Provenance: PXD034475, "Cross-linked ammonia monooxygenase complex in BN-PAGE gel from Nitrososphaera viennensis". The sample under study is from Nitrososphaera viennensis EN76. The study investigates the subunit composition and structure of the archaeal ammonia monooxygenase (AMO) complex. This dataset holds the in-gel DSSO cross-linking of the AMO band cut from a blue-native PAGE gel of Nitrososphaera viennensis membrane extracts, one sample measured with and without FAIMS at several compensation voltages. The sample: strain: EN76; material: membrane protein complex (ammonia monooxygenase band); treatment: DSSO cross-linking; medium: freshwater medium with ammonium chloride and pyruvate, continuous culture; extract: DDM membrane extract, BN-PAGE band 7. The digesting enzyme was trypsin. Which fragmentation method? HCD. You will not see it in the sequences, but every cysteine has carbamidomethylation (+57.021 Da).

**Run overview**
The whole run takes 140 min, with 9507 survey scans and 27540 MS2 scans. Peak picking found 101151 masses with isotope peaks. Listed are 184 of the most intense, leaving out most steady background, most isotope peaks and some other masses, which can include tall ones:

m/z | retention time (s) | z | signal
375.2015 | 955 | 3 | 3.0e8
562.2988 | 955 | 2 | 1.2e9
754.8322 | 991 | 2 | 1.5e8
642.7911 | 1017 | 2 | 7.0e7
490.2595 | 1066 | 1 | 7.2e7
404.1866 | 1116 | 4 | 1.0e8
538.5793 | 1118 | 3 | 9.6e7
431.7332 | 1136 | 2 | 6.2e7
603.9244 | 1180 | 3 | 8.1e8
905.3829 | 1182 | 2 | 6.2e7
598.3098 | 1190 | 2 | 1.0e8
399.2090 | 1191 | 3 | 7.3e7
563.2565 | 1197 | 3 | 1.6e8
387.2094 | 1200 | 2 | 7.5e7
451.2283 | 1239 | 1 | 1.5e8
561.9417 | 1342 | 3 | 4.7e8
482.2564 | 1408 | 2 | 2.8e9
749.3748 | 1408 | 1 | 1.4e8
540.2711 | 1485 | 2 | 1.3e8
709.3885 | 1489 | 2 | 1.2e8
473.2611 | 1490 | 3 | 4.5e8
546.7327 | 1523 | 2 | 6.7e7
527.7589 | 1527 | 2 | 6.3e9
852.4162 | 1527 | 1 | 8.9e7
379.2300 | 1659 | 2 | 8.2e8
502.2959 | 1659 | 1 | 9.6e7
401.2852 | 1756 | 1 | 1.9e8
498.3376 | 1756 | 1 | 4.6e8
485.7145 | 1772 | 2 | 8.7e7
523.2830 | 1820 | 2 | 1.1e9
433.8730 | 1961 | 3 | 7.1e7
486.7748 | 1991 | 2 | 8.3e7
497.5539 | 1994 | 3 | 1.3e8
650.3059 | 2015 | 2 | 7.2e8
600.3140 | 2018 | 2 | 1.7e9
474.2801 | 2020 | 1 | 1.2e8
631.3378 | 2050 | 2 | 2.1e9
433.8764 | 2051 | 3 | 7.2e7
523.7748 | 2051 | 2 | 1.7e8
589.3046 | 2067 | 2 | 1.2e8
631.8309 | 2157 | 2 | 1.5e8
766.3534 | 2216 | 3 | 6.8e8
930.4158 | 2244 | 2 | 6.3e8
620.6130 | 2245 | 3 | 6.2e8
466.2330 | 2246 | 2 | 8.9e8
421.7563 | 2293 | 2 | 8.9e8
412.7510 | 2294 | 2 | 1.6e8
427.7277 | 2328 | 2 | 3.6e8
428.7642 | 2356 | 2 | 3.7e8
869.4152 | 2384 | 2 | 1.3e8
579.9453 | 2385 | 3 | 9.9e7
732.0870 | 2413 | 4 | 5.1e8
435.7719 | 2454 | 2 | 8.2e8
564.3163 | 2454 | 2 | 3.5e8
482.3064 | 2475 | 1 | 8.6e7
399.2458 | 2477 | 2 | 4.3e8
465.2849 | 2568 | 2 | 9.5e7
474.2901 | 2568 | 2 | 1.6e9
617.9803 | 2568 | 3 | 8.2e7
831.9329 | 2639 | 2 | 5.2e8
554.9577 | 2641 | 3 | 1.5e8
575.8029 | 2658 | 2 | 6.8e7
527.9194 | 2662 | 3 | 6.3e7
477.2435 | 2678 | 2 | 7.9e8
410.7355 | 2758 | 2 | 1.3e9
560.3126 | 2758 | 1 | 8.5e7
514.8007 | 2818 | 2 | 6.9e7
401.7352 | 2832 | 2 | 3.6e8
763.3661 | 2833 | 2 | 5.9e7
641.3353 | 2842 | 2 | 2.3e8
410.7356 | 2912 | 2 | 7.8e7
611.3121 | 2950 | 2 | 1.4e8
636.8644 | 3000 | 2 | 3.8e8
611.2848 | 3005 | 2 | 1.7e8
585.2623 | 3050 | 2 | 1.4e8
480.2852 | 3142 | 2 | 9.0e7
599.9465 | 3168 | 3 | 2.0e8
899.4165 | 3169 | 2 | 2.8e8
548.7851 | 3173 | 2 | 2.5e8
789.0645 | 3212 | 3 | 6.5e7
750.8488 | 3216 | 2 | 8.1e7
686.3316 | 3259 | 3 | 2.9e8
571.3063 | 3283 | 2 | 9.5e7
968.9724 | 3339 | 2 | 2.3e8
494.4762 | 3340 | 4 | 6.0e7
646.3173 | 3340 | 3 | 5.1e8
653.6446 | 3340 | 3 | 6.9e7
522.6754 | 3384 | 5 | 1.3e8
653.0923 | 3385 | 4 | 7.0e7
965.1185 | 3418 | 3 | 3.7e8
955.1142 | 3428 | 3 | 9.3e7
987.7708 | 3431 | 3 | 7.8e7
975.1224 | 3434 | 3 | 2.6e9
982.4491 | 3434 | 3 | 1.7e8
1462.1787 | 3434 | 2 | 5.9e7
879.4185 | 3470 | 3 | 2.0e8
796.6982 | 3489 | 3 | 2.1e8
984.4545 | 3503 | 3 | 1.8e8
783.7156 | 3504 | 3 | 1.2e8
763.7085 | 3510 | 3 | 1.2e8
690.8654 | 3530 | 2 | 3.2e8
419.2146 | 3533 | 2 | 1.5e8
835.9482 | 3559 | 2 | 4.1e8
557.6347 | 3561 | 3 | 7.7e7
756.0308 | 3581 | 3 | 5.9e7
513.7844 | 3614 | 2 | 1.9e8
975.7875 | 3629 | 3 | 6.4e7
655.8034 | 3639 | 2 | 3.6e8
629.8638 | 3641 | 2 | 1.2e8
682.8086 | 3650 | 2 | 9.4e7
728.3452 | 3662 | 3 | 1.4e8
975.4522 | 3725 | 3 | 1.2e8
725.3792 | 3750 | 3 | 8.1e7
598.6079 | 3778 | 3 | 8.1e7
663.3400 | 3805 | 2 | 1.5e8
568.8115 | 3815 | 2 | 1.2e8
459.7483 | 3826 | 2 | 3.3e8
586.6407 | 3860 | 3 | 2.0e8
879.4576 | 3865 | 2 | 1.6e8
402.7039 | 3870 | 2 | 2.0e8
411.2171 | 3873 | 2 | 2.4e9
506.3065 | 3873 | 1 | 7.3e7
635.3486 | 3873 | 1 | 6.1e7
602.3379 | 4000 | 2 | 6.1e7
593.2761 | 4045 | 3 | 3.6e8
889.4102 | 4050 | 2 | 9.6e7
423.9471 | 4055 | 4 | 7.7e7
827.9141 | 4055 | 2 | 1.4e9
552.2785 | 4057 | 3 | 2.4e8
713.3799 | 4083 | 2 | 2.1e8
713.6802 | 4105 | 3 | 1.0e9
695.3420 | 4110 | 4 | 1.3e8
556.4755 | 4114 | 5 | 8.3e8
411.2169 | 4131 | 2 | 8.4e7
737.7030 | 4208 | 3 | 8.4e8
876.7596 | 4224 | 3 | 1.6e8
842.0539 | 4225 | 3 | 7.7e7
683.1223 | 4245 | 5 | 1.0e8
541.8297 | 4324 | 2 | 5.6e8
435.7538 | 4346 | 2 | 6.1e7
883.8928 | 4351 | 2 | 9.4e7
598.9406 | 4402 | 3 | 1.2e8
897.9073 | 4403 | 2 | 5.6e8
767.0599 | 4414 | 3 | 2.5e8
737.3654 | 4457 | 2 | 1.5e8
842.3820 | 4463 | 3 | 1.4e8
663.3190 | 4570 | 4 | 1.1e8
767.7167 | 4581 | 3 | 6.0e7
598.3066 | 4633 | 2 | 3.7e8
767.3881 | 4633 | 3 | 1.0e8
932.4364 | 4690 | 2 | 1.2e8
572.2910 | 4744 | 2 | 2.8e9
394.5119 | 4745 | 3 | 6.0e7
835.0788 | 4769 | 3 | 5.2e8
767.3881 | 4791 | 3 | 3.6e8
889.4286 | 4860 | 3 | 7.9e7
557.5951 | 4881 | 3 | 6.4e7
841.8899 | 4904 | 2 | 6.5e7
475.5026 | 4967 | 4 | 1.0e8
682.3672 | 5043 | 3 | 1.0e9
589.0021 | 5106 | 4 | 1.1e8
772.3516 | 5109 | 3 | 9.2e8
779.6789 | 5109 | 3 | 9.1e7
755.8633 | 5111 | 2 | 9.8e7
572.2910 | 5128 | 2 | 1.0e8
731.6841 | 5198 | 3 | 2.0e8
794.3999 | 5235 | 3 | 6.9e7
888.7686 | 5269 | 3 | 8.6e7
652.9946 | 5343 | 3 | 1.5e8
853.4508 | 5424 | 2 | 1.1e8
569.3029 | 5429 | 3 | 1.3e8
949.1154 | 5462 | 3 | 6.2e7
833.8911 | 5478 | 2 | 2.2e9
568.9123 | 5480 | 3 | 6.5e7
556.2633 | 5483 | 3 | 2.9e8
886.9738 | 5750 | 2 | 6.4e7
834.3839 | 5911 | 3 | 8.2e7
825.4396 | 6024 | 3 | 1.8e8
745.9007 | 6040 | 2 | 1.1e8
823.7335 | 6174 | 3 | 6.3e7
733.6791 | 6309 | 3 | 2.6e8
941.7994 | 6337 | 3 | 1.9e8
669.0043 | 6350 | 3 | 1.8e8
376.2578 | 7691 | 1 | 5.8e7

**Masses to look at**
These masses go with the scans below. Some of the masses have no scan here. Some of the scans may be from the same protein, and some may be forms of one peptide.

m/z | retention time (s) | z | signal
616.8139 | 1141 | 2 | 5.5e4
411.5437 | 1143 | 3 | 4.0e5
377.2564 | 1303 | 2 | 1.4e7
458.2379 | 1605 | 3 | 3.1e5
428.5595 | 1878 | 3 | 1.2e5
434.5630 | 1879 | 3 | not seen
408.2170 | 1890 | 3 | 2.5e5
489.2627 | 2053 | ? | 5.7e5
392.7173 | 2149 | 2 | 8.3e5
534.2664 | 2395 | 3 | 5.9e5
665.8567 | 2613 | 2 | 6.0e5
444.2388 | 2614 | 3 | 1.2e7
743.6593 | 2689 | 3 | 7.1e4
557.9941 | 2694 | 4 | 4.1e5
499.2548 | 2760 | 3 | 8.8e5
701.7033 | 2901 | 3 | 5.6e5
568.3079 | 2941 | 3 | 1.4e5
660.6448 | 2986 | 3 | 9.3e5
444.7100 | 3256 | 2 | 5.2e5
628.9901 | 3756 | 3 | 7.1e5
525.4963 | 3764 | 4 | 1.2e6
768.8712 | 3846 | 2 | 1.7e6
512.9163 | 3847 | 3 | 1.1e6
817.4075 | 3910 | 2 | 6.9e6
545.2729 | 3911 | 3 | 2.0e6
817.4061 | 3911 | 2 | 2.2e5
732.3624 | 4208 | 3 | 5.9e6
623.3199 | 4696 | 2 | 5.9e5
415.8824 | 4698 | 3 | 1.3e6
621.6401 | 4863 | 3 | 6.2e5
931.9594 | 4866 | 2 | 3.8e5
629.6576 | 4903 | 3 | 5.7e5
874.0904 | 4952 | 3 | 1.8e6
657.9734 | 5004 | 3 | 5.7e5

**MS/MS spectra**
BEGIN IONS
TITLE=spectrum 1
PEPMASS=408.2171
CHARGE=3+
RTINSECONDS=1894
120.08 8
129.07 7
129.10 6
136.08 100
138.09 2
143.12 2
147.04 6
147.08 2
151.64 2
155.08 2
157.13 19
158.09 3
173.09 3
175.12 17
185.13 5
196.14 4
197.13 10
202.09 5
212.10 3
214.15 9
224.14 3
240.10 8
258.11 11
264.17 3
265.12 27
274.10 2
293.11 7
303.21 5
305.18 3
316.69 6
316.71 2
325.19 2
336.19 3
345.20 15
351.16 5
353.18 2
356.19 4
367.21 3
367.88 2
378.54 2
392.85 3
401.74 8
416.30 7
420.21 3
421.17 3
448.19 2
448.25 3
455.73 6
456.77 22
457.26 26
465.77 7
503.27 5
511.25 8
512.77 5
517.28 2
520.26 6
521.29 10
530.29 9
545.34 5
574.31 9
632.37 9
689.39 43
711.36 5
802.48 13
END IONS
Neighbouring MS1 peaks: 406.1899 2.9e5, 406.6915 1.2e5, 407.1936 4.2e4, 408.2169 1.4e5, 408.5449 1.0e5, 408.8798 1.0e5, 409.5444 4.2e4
Peptide candidates:
1) YEQIGSELKR (firm)
Protein: Chromosome segregation protein SMC (NVIE_003250, A0A060HLQ4)
Peak identities:
175.12	y1
303.21	y2
416.30	y3
545.34	y4
632.37	y5
316.69	y5 2+
689.39	y6
345.20	y6 2+
802.48	y7
401.74	y7 2+
465.77	y8 2+
530.29	y9 2+
293.11	b2
421.17	b3
158.09	y1-NH3
264.17	y4-H2O 2+
336.19	y6-H2O 2+
456.77	y8-H2O 2+
457.26	y8-NH3 2+
521.29	y9-H2O 2+
265.12	a2
240.10	EQ-H2O internal
258.11	EQ internal
274.10	GSE internal
136.08	immonium Y

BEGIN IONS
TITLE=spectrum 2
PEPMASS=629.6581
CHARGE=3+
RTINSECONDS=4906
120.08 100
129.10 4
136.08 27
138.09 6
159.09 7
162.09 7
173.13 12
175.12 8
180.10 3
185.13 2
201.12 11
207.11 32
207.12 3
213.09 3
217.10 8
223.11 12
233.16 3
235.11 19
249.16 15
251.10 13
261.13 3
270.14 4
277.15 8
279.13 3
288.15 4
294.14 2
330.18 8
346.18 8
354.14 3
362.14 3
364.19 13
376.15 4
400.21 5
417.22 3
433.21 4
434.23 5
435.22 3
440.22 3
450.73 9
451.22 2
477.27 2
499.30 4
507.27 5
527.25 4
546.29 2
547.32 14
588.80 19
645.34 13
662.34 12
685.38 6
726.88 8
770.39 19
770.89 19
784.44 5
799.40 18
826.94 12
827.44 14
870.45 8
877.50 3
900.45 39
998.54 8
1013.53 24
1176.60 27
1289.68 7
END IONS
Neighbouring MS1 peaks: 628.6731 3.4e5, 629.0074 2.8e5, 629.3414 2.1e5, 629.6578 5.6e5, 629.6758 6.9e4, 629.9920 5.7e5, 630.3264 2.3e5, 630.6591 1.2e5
Peptide candidates:
1) FSLSYIYITHDLSTAR (firm)
Protein: Peptide/opine/nickel ABC uptake transporter, ATP-binding protein (appF, A0A060HRQ3)
Peak identities:
175.12	y1
434.23	y4
547.32	y5
662.34	y6
799.40	y7
400.21	y7 2+
900.45	y8
450.73	y8 2+
1013.53	y9
507.27	y9 2+
1176.60	y10
588.80	y10 2+
1289.68	y11
645.34	y11 2+
726.88	y12 2+
770.39	y13 2+
826.94	y14 2+
870.45	y15 2+
235.11	b2
435.22	b4
217.10	b2-H2O
330.18	b3-H2O
417.22	b4-H2O
207.11	a2
173.13	SL-CO internal
201.12	SL internal
223.11	SY-CO internal
249.16	YI-CO internal
251.10	SY internal
270.14	SLS-H2O internal
277.15	YI internal
288.15	SLS internal
346.18	LSY-H2O internal
354.14	THD internal
364.19	LSY internal
440.22	YIY internal
477.27	LSYI internal
527.25	SYIY internal
120.08	immonium F
136.08	immonium Y
770.89	y13 2+ iso1
827.44	y14 2+ iso1

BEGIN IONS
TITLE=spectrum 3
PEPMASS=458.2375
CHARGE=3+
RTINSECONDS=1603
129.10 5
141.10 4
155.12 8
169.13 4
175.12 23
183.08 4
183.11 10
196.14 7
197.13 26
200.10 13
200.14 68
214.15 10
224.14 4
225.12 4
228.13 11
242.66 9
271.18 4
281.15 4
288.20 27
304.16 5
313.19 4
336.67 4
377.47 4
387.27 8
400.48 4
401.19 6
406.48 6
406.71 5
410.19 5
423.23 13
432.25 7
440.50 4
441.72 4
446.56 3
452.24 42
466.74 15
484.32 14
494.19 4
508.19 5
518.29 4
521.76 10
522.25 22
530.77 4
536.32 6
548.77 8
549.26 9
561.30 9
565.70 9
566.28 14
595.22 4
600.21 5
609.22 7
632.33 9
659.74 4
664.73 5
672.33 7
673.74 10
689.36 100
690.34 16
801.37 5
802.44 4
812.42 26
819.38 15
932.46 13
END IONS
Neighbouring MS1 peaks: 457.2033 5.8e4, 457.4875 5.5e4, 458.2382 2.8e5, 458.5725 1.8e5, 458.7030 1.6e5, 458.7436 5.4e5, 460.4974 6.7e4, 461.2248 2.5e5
Peptide candidates:
1) QLAQLEEEKER (firm)
Protein: Chromosome segregation protein SMC (NVIE_003250, A0A060HLQ4)
Peak identities:
175.12	y1
304.16	y2
432.25	y3
561.30	y4
281.15	y4 2+
690.34	y5
819.38	y6
410.19	y6 2+
932.46	y7
466.74	y7 2+
530.77	y8 2+
566.28	y9 2+
313.19	b3
672.33	y5-H2O
336.67	y5-H2O 2+
801.37	y6-H2O
401.19	y6-H2O 2+
521.76	y8-H2O 2+
522.25	y8-NH3 2+
224.14	b2-H2O
225.12	b2-NH3
423.23	b4-H2O
536.32	b5-H2O
214.15	a2
452.24	p-H2O 3+

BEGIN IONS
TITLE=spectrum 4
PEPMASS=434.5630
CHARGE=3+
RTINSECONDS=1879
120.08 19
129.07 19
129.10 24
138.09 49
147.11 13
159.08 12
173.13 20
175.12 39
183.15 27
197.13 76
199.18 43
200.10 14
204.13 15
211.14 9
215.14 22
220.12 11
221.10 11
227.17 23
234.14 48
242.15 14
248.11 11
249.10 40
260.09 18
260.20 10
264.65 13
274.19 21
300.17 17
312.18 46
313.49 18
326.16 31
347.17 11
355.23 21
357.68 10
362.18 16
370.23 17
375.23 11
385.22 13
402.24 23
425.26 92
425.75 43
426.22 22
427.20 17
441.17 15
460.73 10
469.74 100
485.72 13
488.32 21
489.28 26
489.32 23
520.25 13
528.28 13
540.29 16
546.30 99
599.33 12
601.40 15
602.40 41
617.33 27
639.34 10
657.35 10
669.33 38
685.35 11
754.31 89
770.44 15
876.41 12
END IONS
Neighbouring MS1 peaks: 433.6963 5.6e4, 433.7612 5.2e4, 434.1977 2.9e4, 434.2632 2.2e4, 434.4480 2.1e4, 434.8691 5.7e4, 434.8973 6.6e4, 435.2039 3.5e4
Peptide candidates:
1) LLQASGDAGSQVR (firm)
Protein: Uncharacterized protein (NVIE_020090, A0A060HM57)
Peak identities:
175.12	y1
274.19	y2
402.24	y3
489.28	y4
546.30	y5
617.33	y6
876.41	y9
227.17	b2
355.23	b3
685.35	b7
385.22	y3-NH3
528.28	y5-H2O
264.65	y5-H2O 2+
599.33	y6-H2O
300.17	y6-H2O 2+
357.68	y7-H2O 2+
199.18	a2
657.35	a7
260.09	SGD internal

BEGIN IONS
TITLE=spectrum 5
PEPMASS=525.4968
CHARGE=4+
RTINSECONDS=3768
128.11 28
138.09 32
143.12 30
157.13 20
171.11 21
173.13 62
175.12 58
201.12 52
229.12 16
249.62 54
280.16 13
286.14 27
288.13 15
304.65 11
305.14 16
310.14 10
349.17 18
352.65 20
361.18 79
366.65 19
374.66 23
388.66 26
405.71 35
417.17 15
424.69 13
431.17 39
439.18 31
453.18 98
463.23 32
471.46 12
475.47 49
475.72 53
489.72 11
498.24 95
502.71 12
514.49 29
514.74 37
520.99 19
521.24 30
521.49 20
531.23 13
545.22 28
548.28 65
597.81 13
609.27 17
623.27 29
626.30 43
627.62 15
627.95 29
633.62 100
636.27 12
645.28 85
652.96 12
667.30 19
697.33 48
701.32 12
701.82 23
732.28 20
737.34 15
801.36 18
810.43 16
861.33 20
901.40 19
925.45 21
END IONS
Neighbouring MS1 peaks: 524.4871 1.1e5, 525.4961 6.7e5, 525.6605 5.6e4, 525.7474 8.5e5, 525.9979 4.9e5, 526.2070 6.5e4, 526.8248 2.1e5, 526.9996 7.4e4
Peptide candidates: unidentified

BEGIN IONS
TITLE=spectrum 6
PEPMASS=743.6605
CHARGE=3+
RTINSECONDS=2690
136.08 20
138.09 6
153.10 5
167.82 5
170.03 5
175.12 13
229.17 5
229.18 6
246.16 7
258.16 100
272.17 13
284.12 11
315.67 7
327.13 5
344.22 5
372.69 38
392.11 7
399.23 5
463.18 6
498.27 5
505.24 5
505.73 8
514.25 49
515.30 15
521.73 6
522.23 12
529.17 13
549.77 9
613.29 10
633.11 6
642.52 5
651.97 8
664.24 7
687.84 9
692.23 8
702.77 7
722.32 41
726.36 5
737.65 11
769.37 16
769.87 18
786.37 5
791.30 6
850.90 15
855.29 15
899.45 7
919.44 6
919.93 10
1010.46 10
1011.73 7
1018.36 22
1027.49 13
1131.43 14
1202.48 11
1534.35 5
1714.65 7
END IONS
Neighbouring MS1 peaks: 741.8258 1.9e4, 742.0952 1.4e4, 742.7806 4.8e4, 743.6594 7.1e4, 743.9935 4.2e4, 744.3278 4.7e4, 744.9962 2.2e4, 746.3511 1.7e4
Peptide candidates:
1) M[+15.9949]EDHYYYLAPADGGN[+0.9840]SRPR (firm)
Protein: Putative glycosyltransferase family 2 (NVIE_011320, A0A060HIL1)
Peak identities:
175.12	y1
272.17	y2
515.30	y4
258.16	y4 2+
315.67	y5 2+
372.69	y7 2+
1027.49	y10
514.25	y10 2+
549.77	y11 2+
687.84	y13 2+
769.37	y14 2+
850.90	y15 2+
919.44	y16 2+
613.29	y16 3+
392.11	b3
529.17	b4
692.23	b5
855.29	b6
1018.36	b7
1131.43	b8
1202.48	b9
1714.65	b15
498.27	y4-NH3
726.36	y7-H2O
1010.46	y10-NH3
505.24	y10-H2O 2+
505.73	y10-NH3 2+
791.30	b6-CH4SO
664.24	a5
722.32	p-CH4SO 3+
737.65	p-H2O 3+
284.12	PAD internal
327.13	YY internal
136.08	immonium Y
769.87	y14 2+ iso1
919.93	y16 2+ iso1

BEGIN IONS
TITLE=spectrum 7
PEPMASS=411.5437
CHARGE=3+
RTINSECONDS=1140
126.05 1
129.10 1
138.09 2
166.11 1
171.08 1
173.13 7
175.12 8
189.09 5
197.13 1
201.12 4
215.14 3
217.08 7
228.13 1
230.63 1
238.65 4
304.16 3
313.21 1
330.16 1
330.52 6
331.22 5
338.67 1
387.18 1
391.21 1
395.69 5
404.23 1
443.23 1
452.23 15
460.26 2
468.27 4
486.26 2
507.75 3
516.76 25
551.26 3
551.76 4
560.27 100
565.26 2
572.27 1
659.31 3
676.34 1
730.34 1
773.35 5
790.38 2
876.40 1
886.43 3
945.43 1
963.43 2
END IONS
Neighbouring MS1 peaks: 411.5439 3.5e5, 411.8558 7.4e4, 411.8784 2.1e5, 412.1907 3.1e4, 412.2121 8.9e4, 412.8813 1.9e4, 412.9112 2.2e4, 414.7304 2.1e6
Peptide candidates:
1) ISELNSEERR (firm)
Protein: Chromosome segregation protein SMC (NVIE_003250, A0A060HLQ4)
Peak identities:
175.12	y1
331.22	y2
166.11	y2 2+
460.26	y3
230.63	y3 2+
676.34	y5
338.67	y5 2+
790.38	y6
395.69	y6 2+
452.23	y7 2+
516.76	y8 2+
560.27	y9 2+
201.12	b2
330.16	b3
313.21	y2-H2O
443.23	y3-NH3
572.27	y4-NH3
659.31	y5-NH3
387.18	y6-NH3 2+
886.43	y7-NH3
507.75	y8-H2O 2+
551.26	y9-H2O 2+
551.76	y9-NH3 2+
173.13	a2
189.09	SE-CO internal
217.08	SE internal
228.13	LN internal

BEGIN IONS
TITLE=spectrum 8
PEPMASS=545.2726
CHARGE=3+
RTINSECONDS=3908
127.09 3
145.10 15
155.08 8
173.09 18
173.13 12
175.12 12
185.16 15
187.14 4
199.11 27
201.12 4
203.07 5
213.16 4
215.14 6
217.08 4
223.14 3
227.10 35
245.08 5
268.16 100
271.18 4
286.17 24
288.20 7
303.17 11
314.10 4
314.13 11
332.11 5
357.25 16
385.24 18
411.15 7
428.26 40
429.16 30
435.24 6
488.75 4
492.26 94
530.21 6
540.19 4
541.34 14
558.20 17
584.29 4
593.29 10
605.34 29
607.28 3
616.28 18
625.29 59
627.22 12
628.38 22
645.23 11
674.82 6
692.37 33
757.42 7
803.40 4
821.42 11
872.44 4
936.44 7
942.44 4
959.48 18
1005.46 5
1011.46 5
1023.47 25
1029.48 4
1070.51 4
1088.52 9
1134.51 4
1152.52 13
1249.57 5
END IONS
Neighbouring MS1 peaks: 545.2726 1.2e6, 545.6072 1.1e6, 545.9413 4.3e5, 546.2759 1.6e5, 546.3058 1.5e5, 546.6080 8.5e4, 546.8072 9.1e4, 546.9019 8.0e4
Peptide candidates:
1) ATLVPESDESLGM[+15.9949]LR (firm)
Protein: Large ribosomal subunit protein uL30 (rpl30p, A0A060HK13)
Peak identities:
175.12	y1
288.20	y2
435.24	y3
492.26	y4
605.34	y5
303.17	y5 2+
692.37	y6
821.42	y7
936.44	y8
1023.47	y9
1152.52	y10
1249.57	y11
625.29	y11 2+
674.82	y12 2+
173.09	b2
286.17	b3
385.24	b4
942.44	b9
1029.48	b10
271.18	y2-NH3
428.26	y4-CH4SO
541.34	y5-CH4SO
628.38	y6-CH4SO
757.42	y7-CH4SO
803.40	y7-H2O
872.44	y8-CH4SO
959.48	y9-CH4SO
1005.46	y9-H2O
1088.52	y10-CH4SO
1134.51	y10-H2O
593.29	y11-CH4SO 2+
616.28	y11-H2O 2+
155.08	b2-H2O
268.16	b3-H2O
1011.46	b10-H2O
145.10	a2
357.25	a4
173.13	SL-CO internal
185.16	LV-CO internal
187.14	TL-CO internal
199.11	PE-CO internal
201.12	SL internal
203.07	SD internal
213.16	LV internal
215.14	TL internal
217.08	ES internal
227.10	PE internal
245.08	DE internal
314.10	ESD-H2O internal
314.13	PES internal
332.11	ESD internal
429.16	PESD internal
558.20	PESDE internal
645.23	PESDES internal

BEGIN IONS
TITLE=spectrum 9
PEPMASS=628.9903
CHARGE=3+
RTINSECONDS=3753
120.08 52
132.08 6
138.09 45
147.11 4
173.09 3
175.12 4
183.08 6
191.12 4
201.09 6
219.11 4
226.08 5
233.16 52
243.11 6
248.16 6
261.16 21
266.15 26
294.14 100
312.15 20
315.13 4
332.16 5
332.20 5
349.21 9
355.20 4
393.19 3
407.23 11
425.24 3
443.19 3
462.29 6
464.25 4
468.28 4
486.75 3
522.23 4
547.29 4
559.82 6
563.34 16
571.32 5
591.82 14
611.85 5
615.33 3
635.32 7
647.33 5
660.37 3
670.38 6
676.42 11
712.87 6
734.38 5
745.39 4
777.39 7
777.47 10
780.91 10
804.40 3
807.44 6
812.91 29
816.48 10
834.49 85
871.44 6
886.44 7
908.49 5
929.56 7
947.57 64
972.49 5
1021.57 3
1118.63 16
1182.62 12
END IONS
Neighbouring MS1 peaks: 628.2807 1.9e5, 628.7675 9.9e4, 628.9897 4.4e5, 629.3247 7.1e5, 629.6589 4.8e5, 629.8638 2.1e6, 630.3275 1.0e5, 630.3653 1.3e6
Peptide candidates:
1) LFAENQPLTHVIEAM[+15.9949]R (firm)
Protein: ABC superfamily ATP binding cassette transporter membrane protein, Drug Exporter-1 (DrugE1) Family (NVIE_007140, A0A060HHB0)
Peak identities:
175.12	y1
393.19	y3
522.23	y4
635.32	y5
734.38	y6
871.44	y7
972.49	y8
486.75	y8 2+
1182.62	y10
591.82	y10 2+
712.87	y12 2+
777.39	y13 2+
812.91	y14 2+
886.44	y15 2+
261.16	b2
332.20	b3
571.32	y5-CH4SO
670.38	y6-CH4SO
807.44	y7-CH4SO
908.49	y8-CH4SO
1021.57	y9-CH4SO
1118.63	y10-CH4SO
559.82	y10-CH4SO 2+
647.33	y11-NH3 2+
745.39	y13-CH4SO 2+
780.91	y14-CH4SO 2+
804.40	y14-NH3 2+
233.16	a2
315.13	AEN internal
443.19	AENQ internal
120.08	immonium F

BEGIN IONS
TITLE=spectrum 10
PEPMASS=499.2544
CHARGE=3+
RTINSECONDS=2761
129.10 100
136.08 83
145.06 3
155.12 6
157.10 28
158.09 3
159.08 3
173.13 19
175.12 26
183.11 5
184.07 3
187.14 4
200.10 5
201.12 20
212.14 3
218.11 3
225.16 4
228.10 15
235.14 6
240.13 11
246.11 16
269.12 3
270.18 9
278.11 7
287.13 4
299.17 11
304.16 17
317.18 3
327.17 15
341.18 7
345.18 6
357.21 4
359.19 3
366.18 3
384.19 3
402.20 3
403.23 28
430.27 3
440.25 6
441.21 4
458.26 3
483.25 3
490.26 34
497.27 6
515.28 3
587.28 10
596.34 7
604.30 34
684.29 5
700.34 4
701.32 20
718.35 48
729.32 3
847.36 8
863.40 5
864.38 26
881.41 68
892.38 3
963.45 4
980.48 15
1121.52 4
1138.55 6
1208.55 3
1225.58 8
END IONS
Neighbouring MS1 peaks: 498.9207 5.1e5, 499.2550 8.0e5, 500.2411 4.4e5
Peptide candidates:
1) GVISGTVYNNSVER at M+1 (firm)
Protein: Uncharacterized protein (NVIE_1212, A0A060HFQ5)
Peak identities:
175.12	y1
304.16	y2
403.23	y3
490.26	y4
604.30	y5
718.35	y6
881.41	y7
441.21	y7 2+
980.48	y8
1138.55	y10
1225.58	y11
157.10	b2
270.18	b3
357.21	b4
515.28	b6
158.09	y1-NH3
287.13	y2-NH3
587.28	y5-NH3
700.34	y6-H2O
701.32	y6-NH3
863.40	y7-H2O
864.38	y7-NH3
963.45	y8-NH3
1121.52	y10-NH3
1208.55	y11-NH3
497.27	b6-H2O
596.34	b7-H2O
129.10	a2
145.06	SG internal
159.08	GT internal
173.13	IS-CO internal
183.11	IS-H2O internal
201.12	IS internal
228.10	SGT-H2O internal
246.11	SGT internal
278.11	YN internal
345.18	SGTV internal
359.19	ISGT internal
136.08	immonium Y

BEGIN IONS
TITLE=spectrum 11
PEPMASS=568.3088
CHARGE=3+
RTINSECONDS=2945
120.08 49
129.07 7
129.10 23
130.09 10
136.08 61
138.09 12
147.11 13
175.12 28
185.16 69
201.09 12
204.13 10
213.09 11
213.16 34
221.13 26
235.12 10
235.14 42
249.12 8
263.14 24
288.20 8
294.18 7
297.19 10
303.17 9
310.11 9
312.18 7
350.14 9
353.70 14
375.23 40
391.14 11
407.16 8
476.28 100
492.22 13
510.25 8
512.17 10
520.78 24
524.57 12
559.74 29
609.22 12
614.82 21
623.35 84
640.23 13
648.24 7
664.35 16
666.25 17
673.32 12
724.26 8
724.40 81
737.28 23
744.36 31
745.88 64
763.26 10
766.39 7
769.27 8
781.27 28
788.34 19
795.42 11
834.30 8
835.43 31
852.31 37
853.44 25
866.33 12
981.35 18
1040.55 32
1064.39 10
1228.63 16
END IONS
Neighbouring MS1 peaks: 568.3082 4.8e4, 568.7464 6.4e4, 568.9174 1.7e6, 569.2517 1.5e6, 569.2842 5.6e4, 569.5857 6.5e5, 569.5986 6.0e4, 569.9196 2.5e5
Peptide candidates:
1) IVYVSTPAKPEGWAGK (firm)
Protein: Putative glycosyltransferase family 2 (NVIE_011320, A0A060HIL1)
Peak identities:
147.11	y1
204.13	y2
138.09	y3 2+
744.36	y7
1040.55	y10
520.78	y10 2+
1228.63	y12
614.82	y12 2+
664.35	y13 2+
745.88	y14 2+
795.42	y15 2+
213.16	b2
129.10	y1-H2O
130.09	y1-NH3
185.16	a2
297.19	PAK internal
136.08	immonium Y

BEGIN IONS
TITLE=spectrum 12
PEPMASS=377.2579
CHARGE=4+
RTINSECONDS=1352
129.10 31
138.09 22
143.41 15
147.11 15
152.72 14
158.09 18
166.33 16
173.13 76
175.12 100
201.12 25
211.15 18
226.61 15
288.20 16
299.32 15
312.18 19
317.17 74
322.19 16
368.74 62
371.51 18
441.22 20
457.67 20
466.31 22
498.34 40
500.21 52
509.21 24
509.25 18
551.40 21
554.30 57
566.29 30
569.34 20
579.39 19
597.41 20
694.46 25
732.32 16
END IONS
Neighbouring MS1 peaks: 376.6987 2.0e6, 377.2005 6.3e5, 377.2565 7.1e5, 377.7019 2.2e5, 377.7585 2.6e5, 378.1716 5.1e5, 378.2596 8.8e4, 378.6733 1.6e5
Peptide candidates: unknown

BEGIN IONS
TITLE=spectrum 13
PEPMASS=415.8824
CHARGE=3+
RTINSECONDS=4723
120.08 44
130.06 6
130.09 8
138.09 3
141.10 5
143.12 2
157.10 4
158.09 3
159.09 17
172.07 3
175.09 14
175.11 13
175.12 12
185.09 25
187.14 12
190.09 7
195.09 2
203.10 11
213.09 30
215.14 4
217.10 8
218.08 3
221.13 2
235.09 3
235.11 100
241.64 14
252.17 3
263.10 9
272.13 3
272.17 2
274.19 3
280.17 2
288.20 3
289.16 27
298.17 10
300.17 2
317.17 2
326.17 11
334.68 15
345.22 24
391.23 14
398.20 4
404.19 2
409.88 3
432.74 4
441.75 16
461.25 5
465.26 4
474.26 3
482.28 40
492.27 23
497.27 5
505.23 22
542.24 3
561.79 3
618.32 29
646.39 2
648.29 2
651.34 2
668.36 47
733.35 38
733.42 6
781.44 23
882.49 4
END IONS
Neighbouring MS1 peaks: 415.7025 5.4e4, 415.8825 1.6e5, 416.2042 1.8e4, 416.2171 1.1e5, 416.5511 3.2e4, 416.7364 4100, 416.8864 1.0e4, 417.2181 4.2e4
Peptide candidates:
1) DFTTLWHGLR (firm)
Protein: Putative glycosyltransferase family 2 (NVIE_011320, A0A060HIL1)
Peak identities:
175.12	y1
288.20	y2
345.22	y3
482.28	y4
241.64	y4 2+
668.36	y5
334.68	y5 2+
781.44	y6
391.23	y6 2+
882.49	y7
441.75	y7 2+
492.27	y8 2+
263.10	b2
158.09	y1-NH3
465.26	y4-NH3
651.34	y5-NH3
326.17	y5-NH3 2+
432.74	y7-H2O 2+
235.11	a2
409.88	p-H2O 3+
175.11	TT-CO internal
185.09	TT-H2O internal
187.14	TL-CO internal
195.09	HG internal
203.10	TT internal
215.14	TL internal
272.17	LW-CO internal
300.17	LW internal
120.08	immonium F
159.09	immonium W

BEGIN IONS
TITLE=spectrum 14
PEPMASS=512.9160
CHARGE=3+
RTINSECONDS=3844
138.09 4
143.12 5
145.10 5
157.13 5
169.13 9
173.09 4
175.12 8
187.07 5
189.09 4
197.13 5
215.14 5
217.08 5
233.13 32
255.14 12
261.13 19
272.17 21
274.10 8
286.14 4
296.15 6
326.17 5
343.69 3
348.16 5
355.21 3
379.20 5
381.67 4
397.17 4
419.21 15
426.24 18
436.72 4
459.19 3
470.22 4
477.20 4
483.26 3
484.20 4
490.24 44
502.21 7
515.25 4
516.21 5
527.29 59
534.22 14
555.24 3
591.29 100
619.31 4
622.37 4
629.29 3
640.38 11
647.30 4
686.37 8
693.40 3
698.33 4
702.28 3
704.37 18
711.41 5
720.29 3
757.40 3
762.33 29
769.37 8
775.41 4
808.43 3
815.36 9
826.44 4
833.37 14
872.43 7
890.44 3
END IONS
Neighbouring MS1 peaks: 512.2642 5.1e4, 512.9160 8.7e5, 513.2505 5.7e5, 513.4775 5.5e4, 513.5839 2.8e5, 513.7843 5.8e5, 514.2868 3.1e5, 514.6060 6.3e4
Peptide candidates:
1) M[+15.9949]LSEGLDALTAM[+15.9949]PR (firm)
Protein: Putative glycosyltransferase family 2 (NVIE_011320, A0A060HIL1)
Peak identities:
175.12	y1
272.17	y2
419.21	y3
490.24	y4
591.29	y5
296.15	y5 2+
704.37	y6
775.41	y7
890.44	y8
261.13	b2
348.16	b3
477.20	b4
534.22	b5
647.30	b6
762.33	b7
833.37	b8
255.14	y2-NH3
355.21	y3-CH4SO
426.24	y4-CH4SO
527.29	y5-CH4SO
640.38	y6-CH4SO
686.37	y6-H2O
343.69	y6-H2O 2+
711.41	y7-CH4SO
757.40	y7-H2O
379.20	y7-H2O 2+
826.44	y8-CH4SO
872.43	y8-H2O
436.72	y8-H2O 2+
197.13	b2-CH4SO
459.19	b4-H2O
470.22	b5-CH4SO
516.21	b5-H2O
629.29	b6-H2O
698.33	b7-CH4SO
769.37	b8-CH4SO
815.36	b8-H2O
233.13	a2
619.31	a6
145.10	TA-CO internal
173.09	TA internal
187.07	EG internal
189.09	SE-CO internal
215.14	LT internal
217.08	SE internal
274.10	SEG internal
286.14	GLD internal

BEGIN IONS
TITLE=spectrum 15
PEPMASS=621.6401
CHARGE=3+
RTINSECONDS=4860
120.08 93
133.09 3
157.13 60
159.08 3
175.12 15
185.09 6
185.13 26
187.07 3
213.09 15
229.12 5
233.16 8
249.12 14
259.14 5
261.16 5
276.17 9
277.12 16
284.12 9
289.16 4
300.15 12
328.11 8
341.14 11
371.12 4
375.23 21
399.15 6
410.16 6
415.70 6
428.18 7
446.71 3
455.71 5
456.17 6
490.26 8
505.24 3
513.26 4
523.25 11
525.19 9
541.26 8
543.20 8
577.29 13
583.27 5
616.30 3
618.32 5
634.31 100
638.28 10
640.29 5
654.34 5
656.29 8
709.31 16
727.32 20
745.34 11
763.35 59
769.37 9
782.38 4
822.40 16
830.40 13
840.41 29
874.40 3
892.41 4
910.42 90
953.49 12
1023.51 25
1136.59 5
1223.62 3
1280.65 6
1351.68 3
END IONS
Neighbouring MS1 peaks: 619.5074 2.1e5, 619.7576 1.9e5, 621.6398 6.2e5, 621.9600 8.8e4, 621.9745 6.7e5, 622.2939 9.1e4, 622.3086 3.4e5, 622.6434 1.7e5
Peptide candidates:
1) AIDPDAGSIIFEGSDVTR (firm)
Protein: Peptide/opine/nickel ABC uptake transporter, ATP-binding protein (appF, A0A060HRQ3)
Peak identities:
175.12	y1
276.17	y2
375.23	y3
490.26	y4
577.29	y5
634.31	y6
763.35	y7
910.42	y8
455.71	y8 2+
1023.51	y9
1136.59	y10
1223.62	y11
1280.65	y12
1351.68	y13
782.38	y15 2+
185.13	b2
300.15	b3
583.27	b6
640.29	b7
727.32	b8
840.41	b9
953.49	b10
259.14	y2-NH3
616.30	y6-H2O
745.34	y7-H2O
892.41	y8-H2O
446.71	y8-H2O 2+
709.31	b8-H2O
822.40	b9-H2O
157.13	a2
159.08	DA-CO internal
185.09	DP-CO internal
187.07	DA internal
213.09	DP internal
229.12	ID internal
233.16	IF-CO internal
249.12	FE-CO internal
261.16	IF internal
277.12	FE internal
284.12	PDA internal
328.11	DPD internal
341.14	PDAG internal
399.15	DPDA internal
428.18	PDAGS internal
541.26	PDAGSI internal
120.08	immonium F

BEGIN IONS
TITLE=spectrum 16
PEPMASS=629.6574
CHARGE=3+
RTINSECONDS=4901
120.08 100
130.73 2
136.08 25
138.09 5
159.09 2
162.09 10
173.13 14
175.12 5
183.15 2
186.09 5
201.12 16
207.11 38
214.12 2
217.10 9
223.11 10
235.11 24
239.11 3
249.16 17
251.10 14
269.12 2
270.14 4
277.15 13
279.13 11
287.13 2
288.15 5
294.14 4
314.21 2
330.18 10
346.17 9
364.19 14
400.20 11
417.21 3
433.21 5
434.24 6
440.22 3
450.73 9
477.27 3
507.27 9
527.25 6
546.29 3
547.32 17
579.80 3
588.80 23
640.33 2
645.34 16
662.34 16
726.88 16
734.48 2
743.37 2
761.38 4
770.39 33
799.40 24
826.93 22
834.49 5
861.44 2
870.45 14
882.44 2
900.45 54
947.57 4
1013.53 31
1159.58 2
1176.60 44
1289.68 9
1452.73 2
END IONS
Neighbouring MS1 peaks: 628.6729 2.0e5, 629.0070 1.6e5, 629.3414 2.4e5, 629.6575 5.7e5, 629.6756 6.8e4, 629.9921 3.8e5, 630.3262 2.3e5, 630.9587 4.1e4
Same precursor as scan 2 and at about the same time. The peaks in common include that scan's y10, y10 2+, y11, y11 2+, y12 2+, y13 2+, y14 2+ and y15 2+.
Peptide candidates:
1) FSLSYIYITHDLSTAR (firm)
Protein: Peptide/opine/nickel ABC uptake transporter, ATP-binding protein (appF, A0A060HRQ3)
Peak identities:
175.12	y1
434.24	y4
547.32	y5
662.34	y6
799.40	y7
400.20	y7 2+
900.45	y8
450.73	y8 2+
1013.53	y9
507.27	y9 2+
1176.60	y10
588.80	y10 2+
1289.68	y11
645.34	y11 2+
1452.73	y12
726.88	y12 2+
770.39	y13 2+
826.93	y14 2+
870.45	y15 2+
235.11	b2
882.44	y8-H2O
1159.58	y10-NH3
579.80	y10-H2O 2+
761.38	y13-H2O 2+
861.44	y15-H2O 2+
217.10	b2-H2O
330.18	b3-H2O
417.21	b4-H2O
207.11	a2
173.13	SL-CO internal
201.12	SL internal
223.11	SY-CO internal
239.11	TH internal
249.16	YI-CO internal
251.10	SY internal
270.14	SLS-H2O internal
277.15	YI internal
288.15	SLS internal
346.17	LSY-H2O internal
364.19	LSY internal
440.22	YIY internal
477.27	LSYI internal
527.25	SYIY internal
120.08	immonium F
136.08	immonium Y

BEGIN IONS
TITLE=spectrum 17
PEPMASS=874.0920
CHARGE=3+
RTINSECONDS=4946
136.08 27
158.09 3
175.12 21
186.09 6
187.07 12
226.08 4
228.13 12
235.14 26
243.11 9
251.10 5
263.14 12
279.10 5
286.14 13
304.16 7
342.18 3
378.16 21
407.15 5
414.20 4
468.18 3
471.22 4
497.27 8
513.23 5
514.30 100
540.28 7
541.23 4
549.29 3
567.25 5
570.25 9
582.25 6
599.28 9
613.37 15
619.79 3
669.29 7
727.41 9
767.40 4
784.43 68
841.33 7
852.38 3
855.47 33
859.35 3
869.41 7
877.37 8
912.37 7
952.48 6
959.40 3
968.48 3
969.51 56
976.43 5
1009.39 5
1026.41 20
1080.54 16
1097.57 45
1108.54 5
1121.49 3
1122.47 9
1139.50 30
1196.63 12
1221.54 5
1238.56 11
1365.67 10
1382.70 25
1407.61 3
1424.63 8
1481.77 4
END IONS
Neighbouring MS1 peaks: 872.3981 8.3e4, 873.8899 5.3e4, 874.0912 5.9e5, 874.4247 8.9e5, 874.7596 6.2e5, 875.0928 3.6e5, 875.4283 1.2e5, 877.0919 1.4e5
Peptide candidates:
1) YVDYQGDANLVGEVQNAGNVPLER (firm)
Protein: Uncharacterized protein (NVIE_1212, A0A060HFQ5)
Peak identities:
175.12	y1
304.16	y2
514.30	y4
613.37	y5
727.41	y6
784.43	y7
855.47	y8
969.51	y9
1097.57	y10
549.29	y10 2+
1196.63	y11
1382.70	y13
1481.77	y14
263.14	b2
378.16	b3
541.23	b4
669.29	b5
841.33	b7
912.37	b8
1026.41	b9
1139.50	b10
1238.56	b11
1424.63	b13
158.09	y1-NH3
497.27	y4-NH3
767.40	y7-NH3
952.48	y9-NH3
1080.54	y10-NH3
540.28	y10-H2O 2+
1365.67	y13-NH3
1009.39	b9-NH3
1121.49	b10-H2O
1122.47	b10-NH3
1221.54	b11-NH3
1407.61	b13-NH3
235.14	a2
186.09	QG internal
187.07	DA internal
228.13	NL internal
243.11	QN internal
251.10	DY-CO internal
279.10	DY internal
286.14	VGE internal
342.18	VQN internal
407.15	DYQ internal
414.20	DANL internal
471.22	EVQN internal
136.08	immonium Y

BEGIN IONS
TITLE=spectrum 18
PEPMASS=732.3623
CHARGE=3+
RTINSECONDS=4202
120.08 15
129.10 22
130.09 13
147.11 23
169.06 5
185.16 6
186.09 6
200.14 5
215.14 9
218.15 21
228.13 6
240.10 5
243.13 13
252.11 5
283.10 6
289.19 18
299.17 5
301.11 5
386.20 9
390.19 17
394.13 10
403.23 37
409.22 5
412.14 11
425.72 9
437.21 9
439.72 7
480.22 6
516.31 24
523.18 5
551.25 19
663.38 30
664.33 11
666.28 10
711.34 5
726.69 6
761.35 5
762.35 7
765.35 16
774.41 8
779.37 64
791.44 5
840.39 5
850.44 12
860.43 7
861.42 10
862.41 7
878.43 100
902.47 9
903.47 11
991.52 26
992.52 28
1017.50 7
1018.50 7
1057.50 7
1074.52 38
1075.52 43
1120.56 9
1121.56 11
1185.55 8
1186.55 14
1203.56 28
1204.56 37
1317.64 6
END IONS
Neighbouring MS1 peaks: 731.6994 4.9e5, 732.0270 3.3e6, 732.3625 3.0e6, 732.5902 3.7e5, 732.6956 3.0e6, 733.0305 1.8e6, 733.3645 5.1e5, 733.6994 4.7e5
Peptide candidates:
1) GLDGIFGRAMDAIEM[+15.9949]LVENK (tentative)
Protein: Putative radical SAM domain protein (NVIE_012960, A0A060HQT8), if the peptide is right
Peak identities:
147.11	y1
878.43	y7
439.72	y7 2+
991.52	y8
1018.50	b10
1204.56	b12
1317.64	b13
129.10	y1-H2O
130.09	y1-NH3
860.43	y7-H2O
861.42	y15-H2O 2+
1186.55	b12-H2O
726.69	p-NH3 3+
120.08	immonium F
992.52	y8 iso1

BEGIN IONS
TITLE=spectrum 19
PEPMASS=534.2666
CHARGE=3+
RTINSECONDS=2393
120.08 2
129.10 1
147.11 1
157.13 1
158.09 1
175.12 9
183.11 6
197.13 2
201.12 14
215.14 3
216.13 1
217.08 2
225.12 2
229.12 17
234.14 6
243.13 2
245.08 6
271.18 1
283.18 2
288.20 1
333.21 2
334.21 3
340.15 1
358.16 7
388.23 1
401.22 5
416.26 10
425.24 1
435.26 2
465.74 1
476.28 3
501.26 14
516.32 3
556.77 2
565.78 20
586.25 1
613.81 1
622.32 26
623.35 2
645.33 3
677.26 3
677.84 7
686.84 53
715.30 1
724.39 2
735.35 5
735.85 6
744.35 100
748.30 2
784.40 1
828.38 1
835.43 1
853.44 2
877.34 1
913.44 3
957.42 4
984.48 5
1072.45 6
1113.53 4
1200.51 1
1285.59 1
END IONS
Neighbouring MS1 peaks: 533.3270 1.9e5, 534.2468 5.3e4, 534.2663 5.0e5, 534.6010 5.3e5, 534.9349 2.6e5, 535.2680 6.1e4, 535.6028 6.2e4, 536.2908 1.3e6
Peptide candidates:
1) IDELEAERNDQLR (firm)
Protein: Chromosome segregation protein SMC (NVIE_003250, A0A060HLQ4)
Peak identities:
175.12	y1
288.20	y2
416.26	y3
645.33	y5
401.22	y6 2+
465.74	y7 2+
501.26	y8 2+
565.78	y9 2+
622.32	y10 2+
686.84	y11 2+
744.35	y12 2+
229.12	b2
358.16	b3
158.09	y1-NH3
271.18	y2-NH3
784.40	y6-NH3
913.44	y7-NH3
984.48	y8-NH3
1113.53	y9-NH3
556.77	y9-H2O 2+
613.81	y10-NH3 2+
677.84	y11-H2O 2+
735.35	y12-H2O 2+
735.85	y12-NH3 2+
340.15	b3-H2O
201.12	a2
215.14	EL-CO internal
217.08	DE-CO internal
225.12	EL-H2O internal
243.13	EL internal
245.08	DE internal

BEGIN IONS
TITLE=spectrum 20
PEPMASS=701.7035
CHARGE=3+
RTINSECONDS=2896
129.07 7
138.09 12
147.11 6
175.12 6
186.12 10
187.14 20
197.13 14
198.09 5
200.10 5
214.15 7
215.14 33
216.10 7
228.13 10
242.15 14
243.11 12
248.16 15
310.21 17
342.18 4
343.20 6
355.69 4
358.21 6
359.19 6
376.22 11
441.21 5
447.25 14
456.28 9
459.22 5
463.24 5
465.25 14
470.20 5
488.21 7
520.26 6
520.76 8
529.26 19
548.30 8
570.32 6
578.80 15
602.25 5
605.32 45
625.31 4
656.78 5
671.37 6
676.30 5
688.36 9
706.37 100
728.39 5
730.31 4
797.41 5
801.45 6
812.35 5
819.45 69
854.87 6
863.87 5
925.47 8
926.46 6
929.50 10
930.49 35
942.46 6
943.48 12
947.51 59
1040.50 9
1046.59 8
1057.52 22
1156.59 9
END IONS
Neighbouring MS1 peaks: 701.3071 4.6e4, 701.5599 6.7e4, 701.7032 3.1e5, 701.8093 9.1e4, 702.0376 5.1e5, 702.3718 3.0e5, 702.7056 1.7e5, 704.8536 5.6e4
Peptide candidates:
1) ITIQNTGSQNVQITGTAQTK (firm)
Protein: Emp24/gp25L/p24 family protein (NVIE_023440, A0A060HMA0)
Peak identities:
147.11	y1
248.16	y2
376.22	y3
447.25	y4
548.30	y5
605.32	y6
706.37	y7
819.45	y8
947.51	y9
1046.59	y10
688.36	y13 2+
215.14	b2
456.28	b4
570.32	b5
671.37	b6
728.39	b7
943.48	b9
1057.52	b10
1156.59	b11
358.21	y3-H2O
359.19	y3-NH3
801.45	y8-H2O
929.50	y9-H2O
930.49	y9-NH3
465.25	y9-H2O 2+
197.13	b2-H2O
310.21	b3-H2O
797.41	b8-H2O
925.47	b9-H2O
926.46	b9-NH3
1040.50	b10-NH3
187.14	a2
198.09	NT-H2O internal
200.10	AQ internal
214.15	IQ-CO internal
216.10	NT internal
228.13	VQ internal
242.15	IQ internal
243.11	QN internal
342.18	QNV internal
343.20	TIQ internal

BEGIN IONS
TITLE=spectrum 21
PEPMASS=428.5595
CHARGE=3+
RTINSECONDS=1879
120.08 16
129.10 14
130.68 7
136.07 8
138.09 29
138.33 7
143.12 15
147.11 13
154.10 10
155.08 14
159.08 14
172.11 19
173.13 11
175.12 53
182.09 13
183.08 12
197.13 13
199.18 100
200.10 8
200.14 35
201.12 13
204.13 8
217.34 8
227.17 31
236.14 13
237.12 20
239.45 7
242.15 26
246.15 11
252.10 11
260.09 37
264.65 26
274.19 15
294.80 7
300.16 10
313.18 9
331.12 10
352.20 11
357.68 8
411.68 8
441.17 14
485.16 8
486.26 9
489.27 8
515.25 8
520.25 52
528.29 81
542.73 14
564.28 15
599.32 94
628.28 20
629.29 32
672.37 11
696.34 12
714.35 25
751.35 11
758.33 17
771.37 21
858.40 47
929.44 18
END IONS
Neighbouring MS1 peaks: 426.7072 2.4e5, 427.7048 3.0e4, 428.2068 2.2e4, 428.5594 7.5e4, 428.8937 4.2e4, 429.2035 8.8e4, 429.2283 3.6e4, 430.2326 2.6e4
Compared with scan 4, the neutral mass is about 18.01 Da lighter. Shared peaks include that scan's b2, y1 and y2. Moved by the same mass: that scan's y5 to 528.29, y6 to 599.32, y9 to 858.40.
Peptide candidates:
1) LLQASGDAGS[-18.0106]QVR (fair)
Protein: Uncharacterized protein (NVIE_020090, A0A060HM57), if the peptide is right
Peak identities:
175.12	y1
274.19	y2
236.14	y4 2+
528.29	y5
264.65	y5 2+
599.32	y6
300.16	y6 2+
714.35	y7
357.68	y7 2+
771.37	y8
858.40	y9
929.44	y10
227.17	b2
696.34	y7-H2O
520.25	y11-H2O 2+
199.18	a2
159.08	AS internal
172.11	QA-CO internal
200.10	QA internal
242.15	LQ internal
260.09	SGD internal
313.18	LQA internal
331.12	ASGD internal

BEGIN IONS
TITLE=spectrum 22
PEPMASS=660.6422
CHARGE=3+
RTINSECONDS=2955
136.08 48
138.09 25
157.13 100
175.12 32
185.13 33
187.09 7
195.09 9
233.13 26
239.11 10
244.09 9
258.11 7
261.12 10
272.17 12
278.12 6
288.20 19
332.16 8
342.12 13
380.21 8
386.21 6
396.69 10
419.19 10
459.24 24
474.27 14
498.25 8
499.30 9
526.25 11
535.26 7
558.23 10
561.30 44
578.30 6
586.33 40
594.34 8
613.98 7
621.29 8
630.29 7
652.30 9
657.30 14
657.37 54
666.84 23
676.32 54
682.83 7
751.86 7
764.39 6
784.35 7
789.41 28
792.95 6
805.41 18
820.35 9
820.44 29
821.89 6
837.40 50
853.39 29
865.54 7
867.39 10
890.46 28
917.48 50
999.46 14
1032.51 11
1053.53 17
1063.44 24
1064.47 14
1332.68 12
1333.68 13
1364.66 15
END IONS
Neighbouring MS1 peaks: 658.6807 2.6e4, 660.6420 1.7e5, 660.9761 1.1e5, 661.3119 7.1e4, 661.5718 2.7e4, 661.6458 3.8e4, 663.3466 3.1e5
Peptide candidates:
1) SSVHM[+15.9949]VYQDPYASLNPR (firm)
Protein: Peptide/opine/nickel ABC uptake transporter, ATP-binding protein (appF, A0A060HRQ3)
Peak identities:
175.12	y1
272.17	y2
499.30	y4
586.33	y5
657.37	y6
917.48	y8
459.24	y8 2+
1032.51	y9
558.23	b5
657.30	b6
1063.44	b9
136.08	immonium Y

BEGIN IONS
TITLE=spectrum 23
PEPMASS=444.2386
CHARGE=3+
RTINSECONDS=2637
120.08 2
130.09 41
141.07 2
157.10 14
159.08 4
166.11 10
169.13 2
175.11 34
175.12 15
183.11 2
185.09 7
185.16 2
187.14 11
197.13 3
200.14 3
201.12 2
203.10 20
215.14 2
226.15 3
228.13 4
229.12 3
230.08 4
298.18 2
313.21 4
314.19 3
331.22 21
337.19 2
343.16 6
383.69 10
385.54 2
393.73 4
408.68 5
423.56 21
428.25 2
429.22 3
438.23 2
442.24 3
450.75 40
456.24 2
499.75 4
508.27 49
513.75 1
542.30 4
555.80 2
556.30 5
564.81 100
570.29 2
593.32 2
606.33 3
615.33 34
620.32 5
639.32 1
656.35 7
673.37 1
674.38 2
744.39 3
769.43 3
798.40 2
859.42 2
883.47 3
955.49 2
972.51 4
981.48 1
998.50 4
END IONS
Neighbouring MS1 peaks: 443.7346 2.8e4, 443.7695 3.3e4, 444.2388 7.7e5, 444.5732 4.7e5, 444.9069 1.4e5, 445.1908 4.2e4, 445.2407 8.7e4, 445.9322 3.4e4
Peptide candidates:
1) TTLDNLNLDRR (firm)
Protein: Large ribosomal subunit protein uL30 (rpl30p, A0A060HK13)
Peak identities:
175.12	y1
331.22	y2
166.11	y2 2+
673.37	y5
337.19	y5 2+
393.73	y6 2+
450.75	y7 2+
508.27	y8 2+
564.81	y9 2+
615.33	y10 2+
203.10	b2
313.21	y2-H2O
314.19	y2-NH3
429.22	y3-NH3
542.30	y4-NH3
656.35	y5-NH3
769.43	y6-NH3
883.47	y7-NH3
442.24	y7-NH3 2+
998.50	y8-NH3
499.75	y8-NH3 2+
555.80	y9-H2O 2+
556.30	y9-NH3 2+
606.33	y10-H2O 2+
185.09	b2-H2O
298.18	b3-H2O
570.29	b10-NH3 2+
175.11	a2
438.23	p-H2O 3+
187.14	TL-CO internal
197.13	TL-H2O internal
200.14	NL-CO internal
201.12	LD-CO internal
215.14	TL internal
228.13	NL internal
229.12	LD internal
230.08	DN internal
343.16	LDN internal
456.24	LDNL internal

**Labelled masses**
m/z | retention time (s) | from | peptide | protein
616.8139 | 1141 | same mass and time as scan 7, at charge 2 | ISELNSEERR | Chromosome segregation protein SMC (A0A060HLQ4)
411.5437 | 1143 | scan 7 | ISELNSEERR | Chromosome segregation protein SMC (A0A060HLQ4)
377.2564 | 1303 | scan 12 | not assigned | -
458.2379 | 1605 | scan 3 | QLAQLEEEKER | Chromosome segregation protein SMC (A0A060HLQ4)
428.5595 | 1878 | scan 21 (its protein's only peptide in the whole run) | LLQASGDAGS[-18.0106]QVR (uncertain) | Uncharacterized protein (A0A060HM57), if the peptide is right (rests on one peptide)
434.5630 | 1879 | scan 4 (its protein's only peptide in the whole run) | LLQASGDAGSQVR | Uncharacterized protein (A0A060HM57) (rests on one peptide)
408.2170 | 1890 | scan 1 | YEQIGSELKR | Chromosome segregation protein SMC (A0A060HLQ4)
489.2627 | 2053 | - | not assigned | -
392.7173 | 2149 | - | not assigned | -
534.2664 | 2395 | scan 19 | IDELEAERNDQLR | Chromosome segregation protein SMC (A0A060HLQ4)
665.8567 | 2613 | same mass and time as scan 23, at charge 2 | TTLDNLNLDRR | rpl30p
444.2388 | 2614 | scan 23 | TTLDNLNLDRR | rpl30p
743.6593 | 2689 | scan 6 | M[+15.9949]EDHYYYLAPADGGN[+0.9840]SRPR | Putative glycosyltransferase family 2 (A0A060HIL1)
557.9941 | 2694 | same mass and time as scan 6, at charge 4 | M[+15.9949]EDHYYYLAPADGGN[+0.9840]SRPR | Putative glycosyltransferase family 2 (A0A060HIL1)
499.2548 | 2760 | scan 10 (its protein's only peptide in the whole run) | GVISGTVYNNSVER at M+1 | Uncharacterized protein (A0A060HFQ5) (rests on one peptide)
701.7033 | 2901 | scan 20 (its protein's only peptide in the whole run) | ITIQNTGSQNVQITGTAQTK | Emp24/gp25L/p24 family protein (A0A060HMA0) (rests on one peptide)
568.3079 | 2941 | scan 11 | IVYVSTPAKPEGWAGK | Putative glycosyltransferase family 2 (A0A060HIL1)
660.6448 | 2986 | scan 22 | SSVHM[+15.9949]VYQDPYASLNPR | appF
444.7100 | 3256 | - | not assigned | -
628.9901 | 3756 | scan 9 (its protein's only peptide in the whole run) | LFAENQPLTHVIEAM[+15.9949]R | ABC superfamily ATP binding cassette transporter membrane protein, Drug Exporter-1 (DrugE1) Family (A0A060HHB0) (rests on one peptide)
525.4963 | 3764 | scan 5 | not assigned | -
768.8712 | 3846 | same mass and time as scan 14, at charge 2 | M[+15.9949]LSEGLDALTAM[+15.9949]PR | Putative glycosyltransferase family 2 (A0A060HIL1)
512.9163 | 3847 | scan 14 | M[+15.9949]LSEGLDALTAM[+15.9949]PR | Putative glycosyltransferase family 2 (A0A060HIL1)
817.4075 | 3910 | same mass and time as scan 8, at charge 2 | ATLVPESDESLGM[+15.9949]LR | rpl30p
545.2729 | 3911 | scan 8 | ATLVPESDESLGM[+15.9949]LR | rpl30p
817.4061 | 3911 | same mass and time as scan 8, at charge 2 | ATLVPESDESLGM[+15.9949]LR | rpl30p
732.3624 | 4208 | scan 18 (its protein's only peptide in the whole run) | GLDGIFGRAMDAIEM[+15.9949]LVENK (uncertain) | Putative radical SAM domain protein (A0A060HQT8), if the peptide is right (rests on one peptide)
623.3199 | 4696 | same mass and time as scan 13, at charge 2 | DFTTLWHGLR | Putative glycosyltransferase family 2 (A0A060HIL1)
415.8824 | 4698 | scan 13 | DFTTLWHGLR | Putative glycosyltransferase family 2 (A0A060HIL1)
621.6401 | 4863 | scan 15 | AIDPDAGSIIFEGSDVTR | appF
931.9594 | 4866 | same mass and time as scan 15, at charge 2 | AIDPDAGSIIFEGSDVTR | appF
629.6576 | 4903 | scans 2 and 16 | FSLSYIYITHDLSTAR | appF
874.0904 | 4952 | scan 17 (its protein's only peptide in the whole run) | YVDYQGDANLVGEVQNAGNVPLER | Uncharacterized protein (A0A060HFQ5) (rests on one peptide)
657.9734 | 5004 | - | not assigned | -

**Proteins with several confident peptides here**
- Scans 1, 3, 7 and 19: 4 peptides of Chromosome segregation protein SMC (NVIE_003250, A0A060HLQ4). These scans cover residues 150-159, 203-225 and 839-849 of its 1184 residues.
- Scans 2, 15, 16 and 22: 3 peptides of Peptide/opine/nickel ABC uptake transporter, ATP-binding protein (appF, A0A060HRQ3). These scans cover residues 69-86, 97-113 and 212-227 of its 279 residues.
- Scans 6, 11, 13 and 14: 4 peptides of Putative glycosyltransferase family 2 (NVIE_011320, A0A060HIL1). These scans cover residues 45-63, 119-134, 171-184 and 280-289 of its 419 residues.
- Scans 8 and 23: 2 peptides of Large ribosomal subunit protein uL30 (rpl30p, A0A060HK13). These scans cover residues 25-35 and 38-52 of its 157 residues.
- Scans 10 and 17: 2 peptides of Uncharacterized protein (NVIE_1212, A0A060HFQ5). These scans cover residues 145-168 and 247-260 of its 365 residues.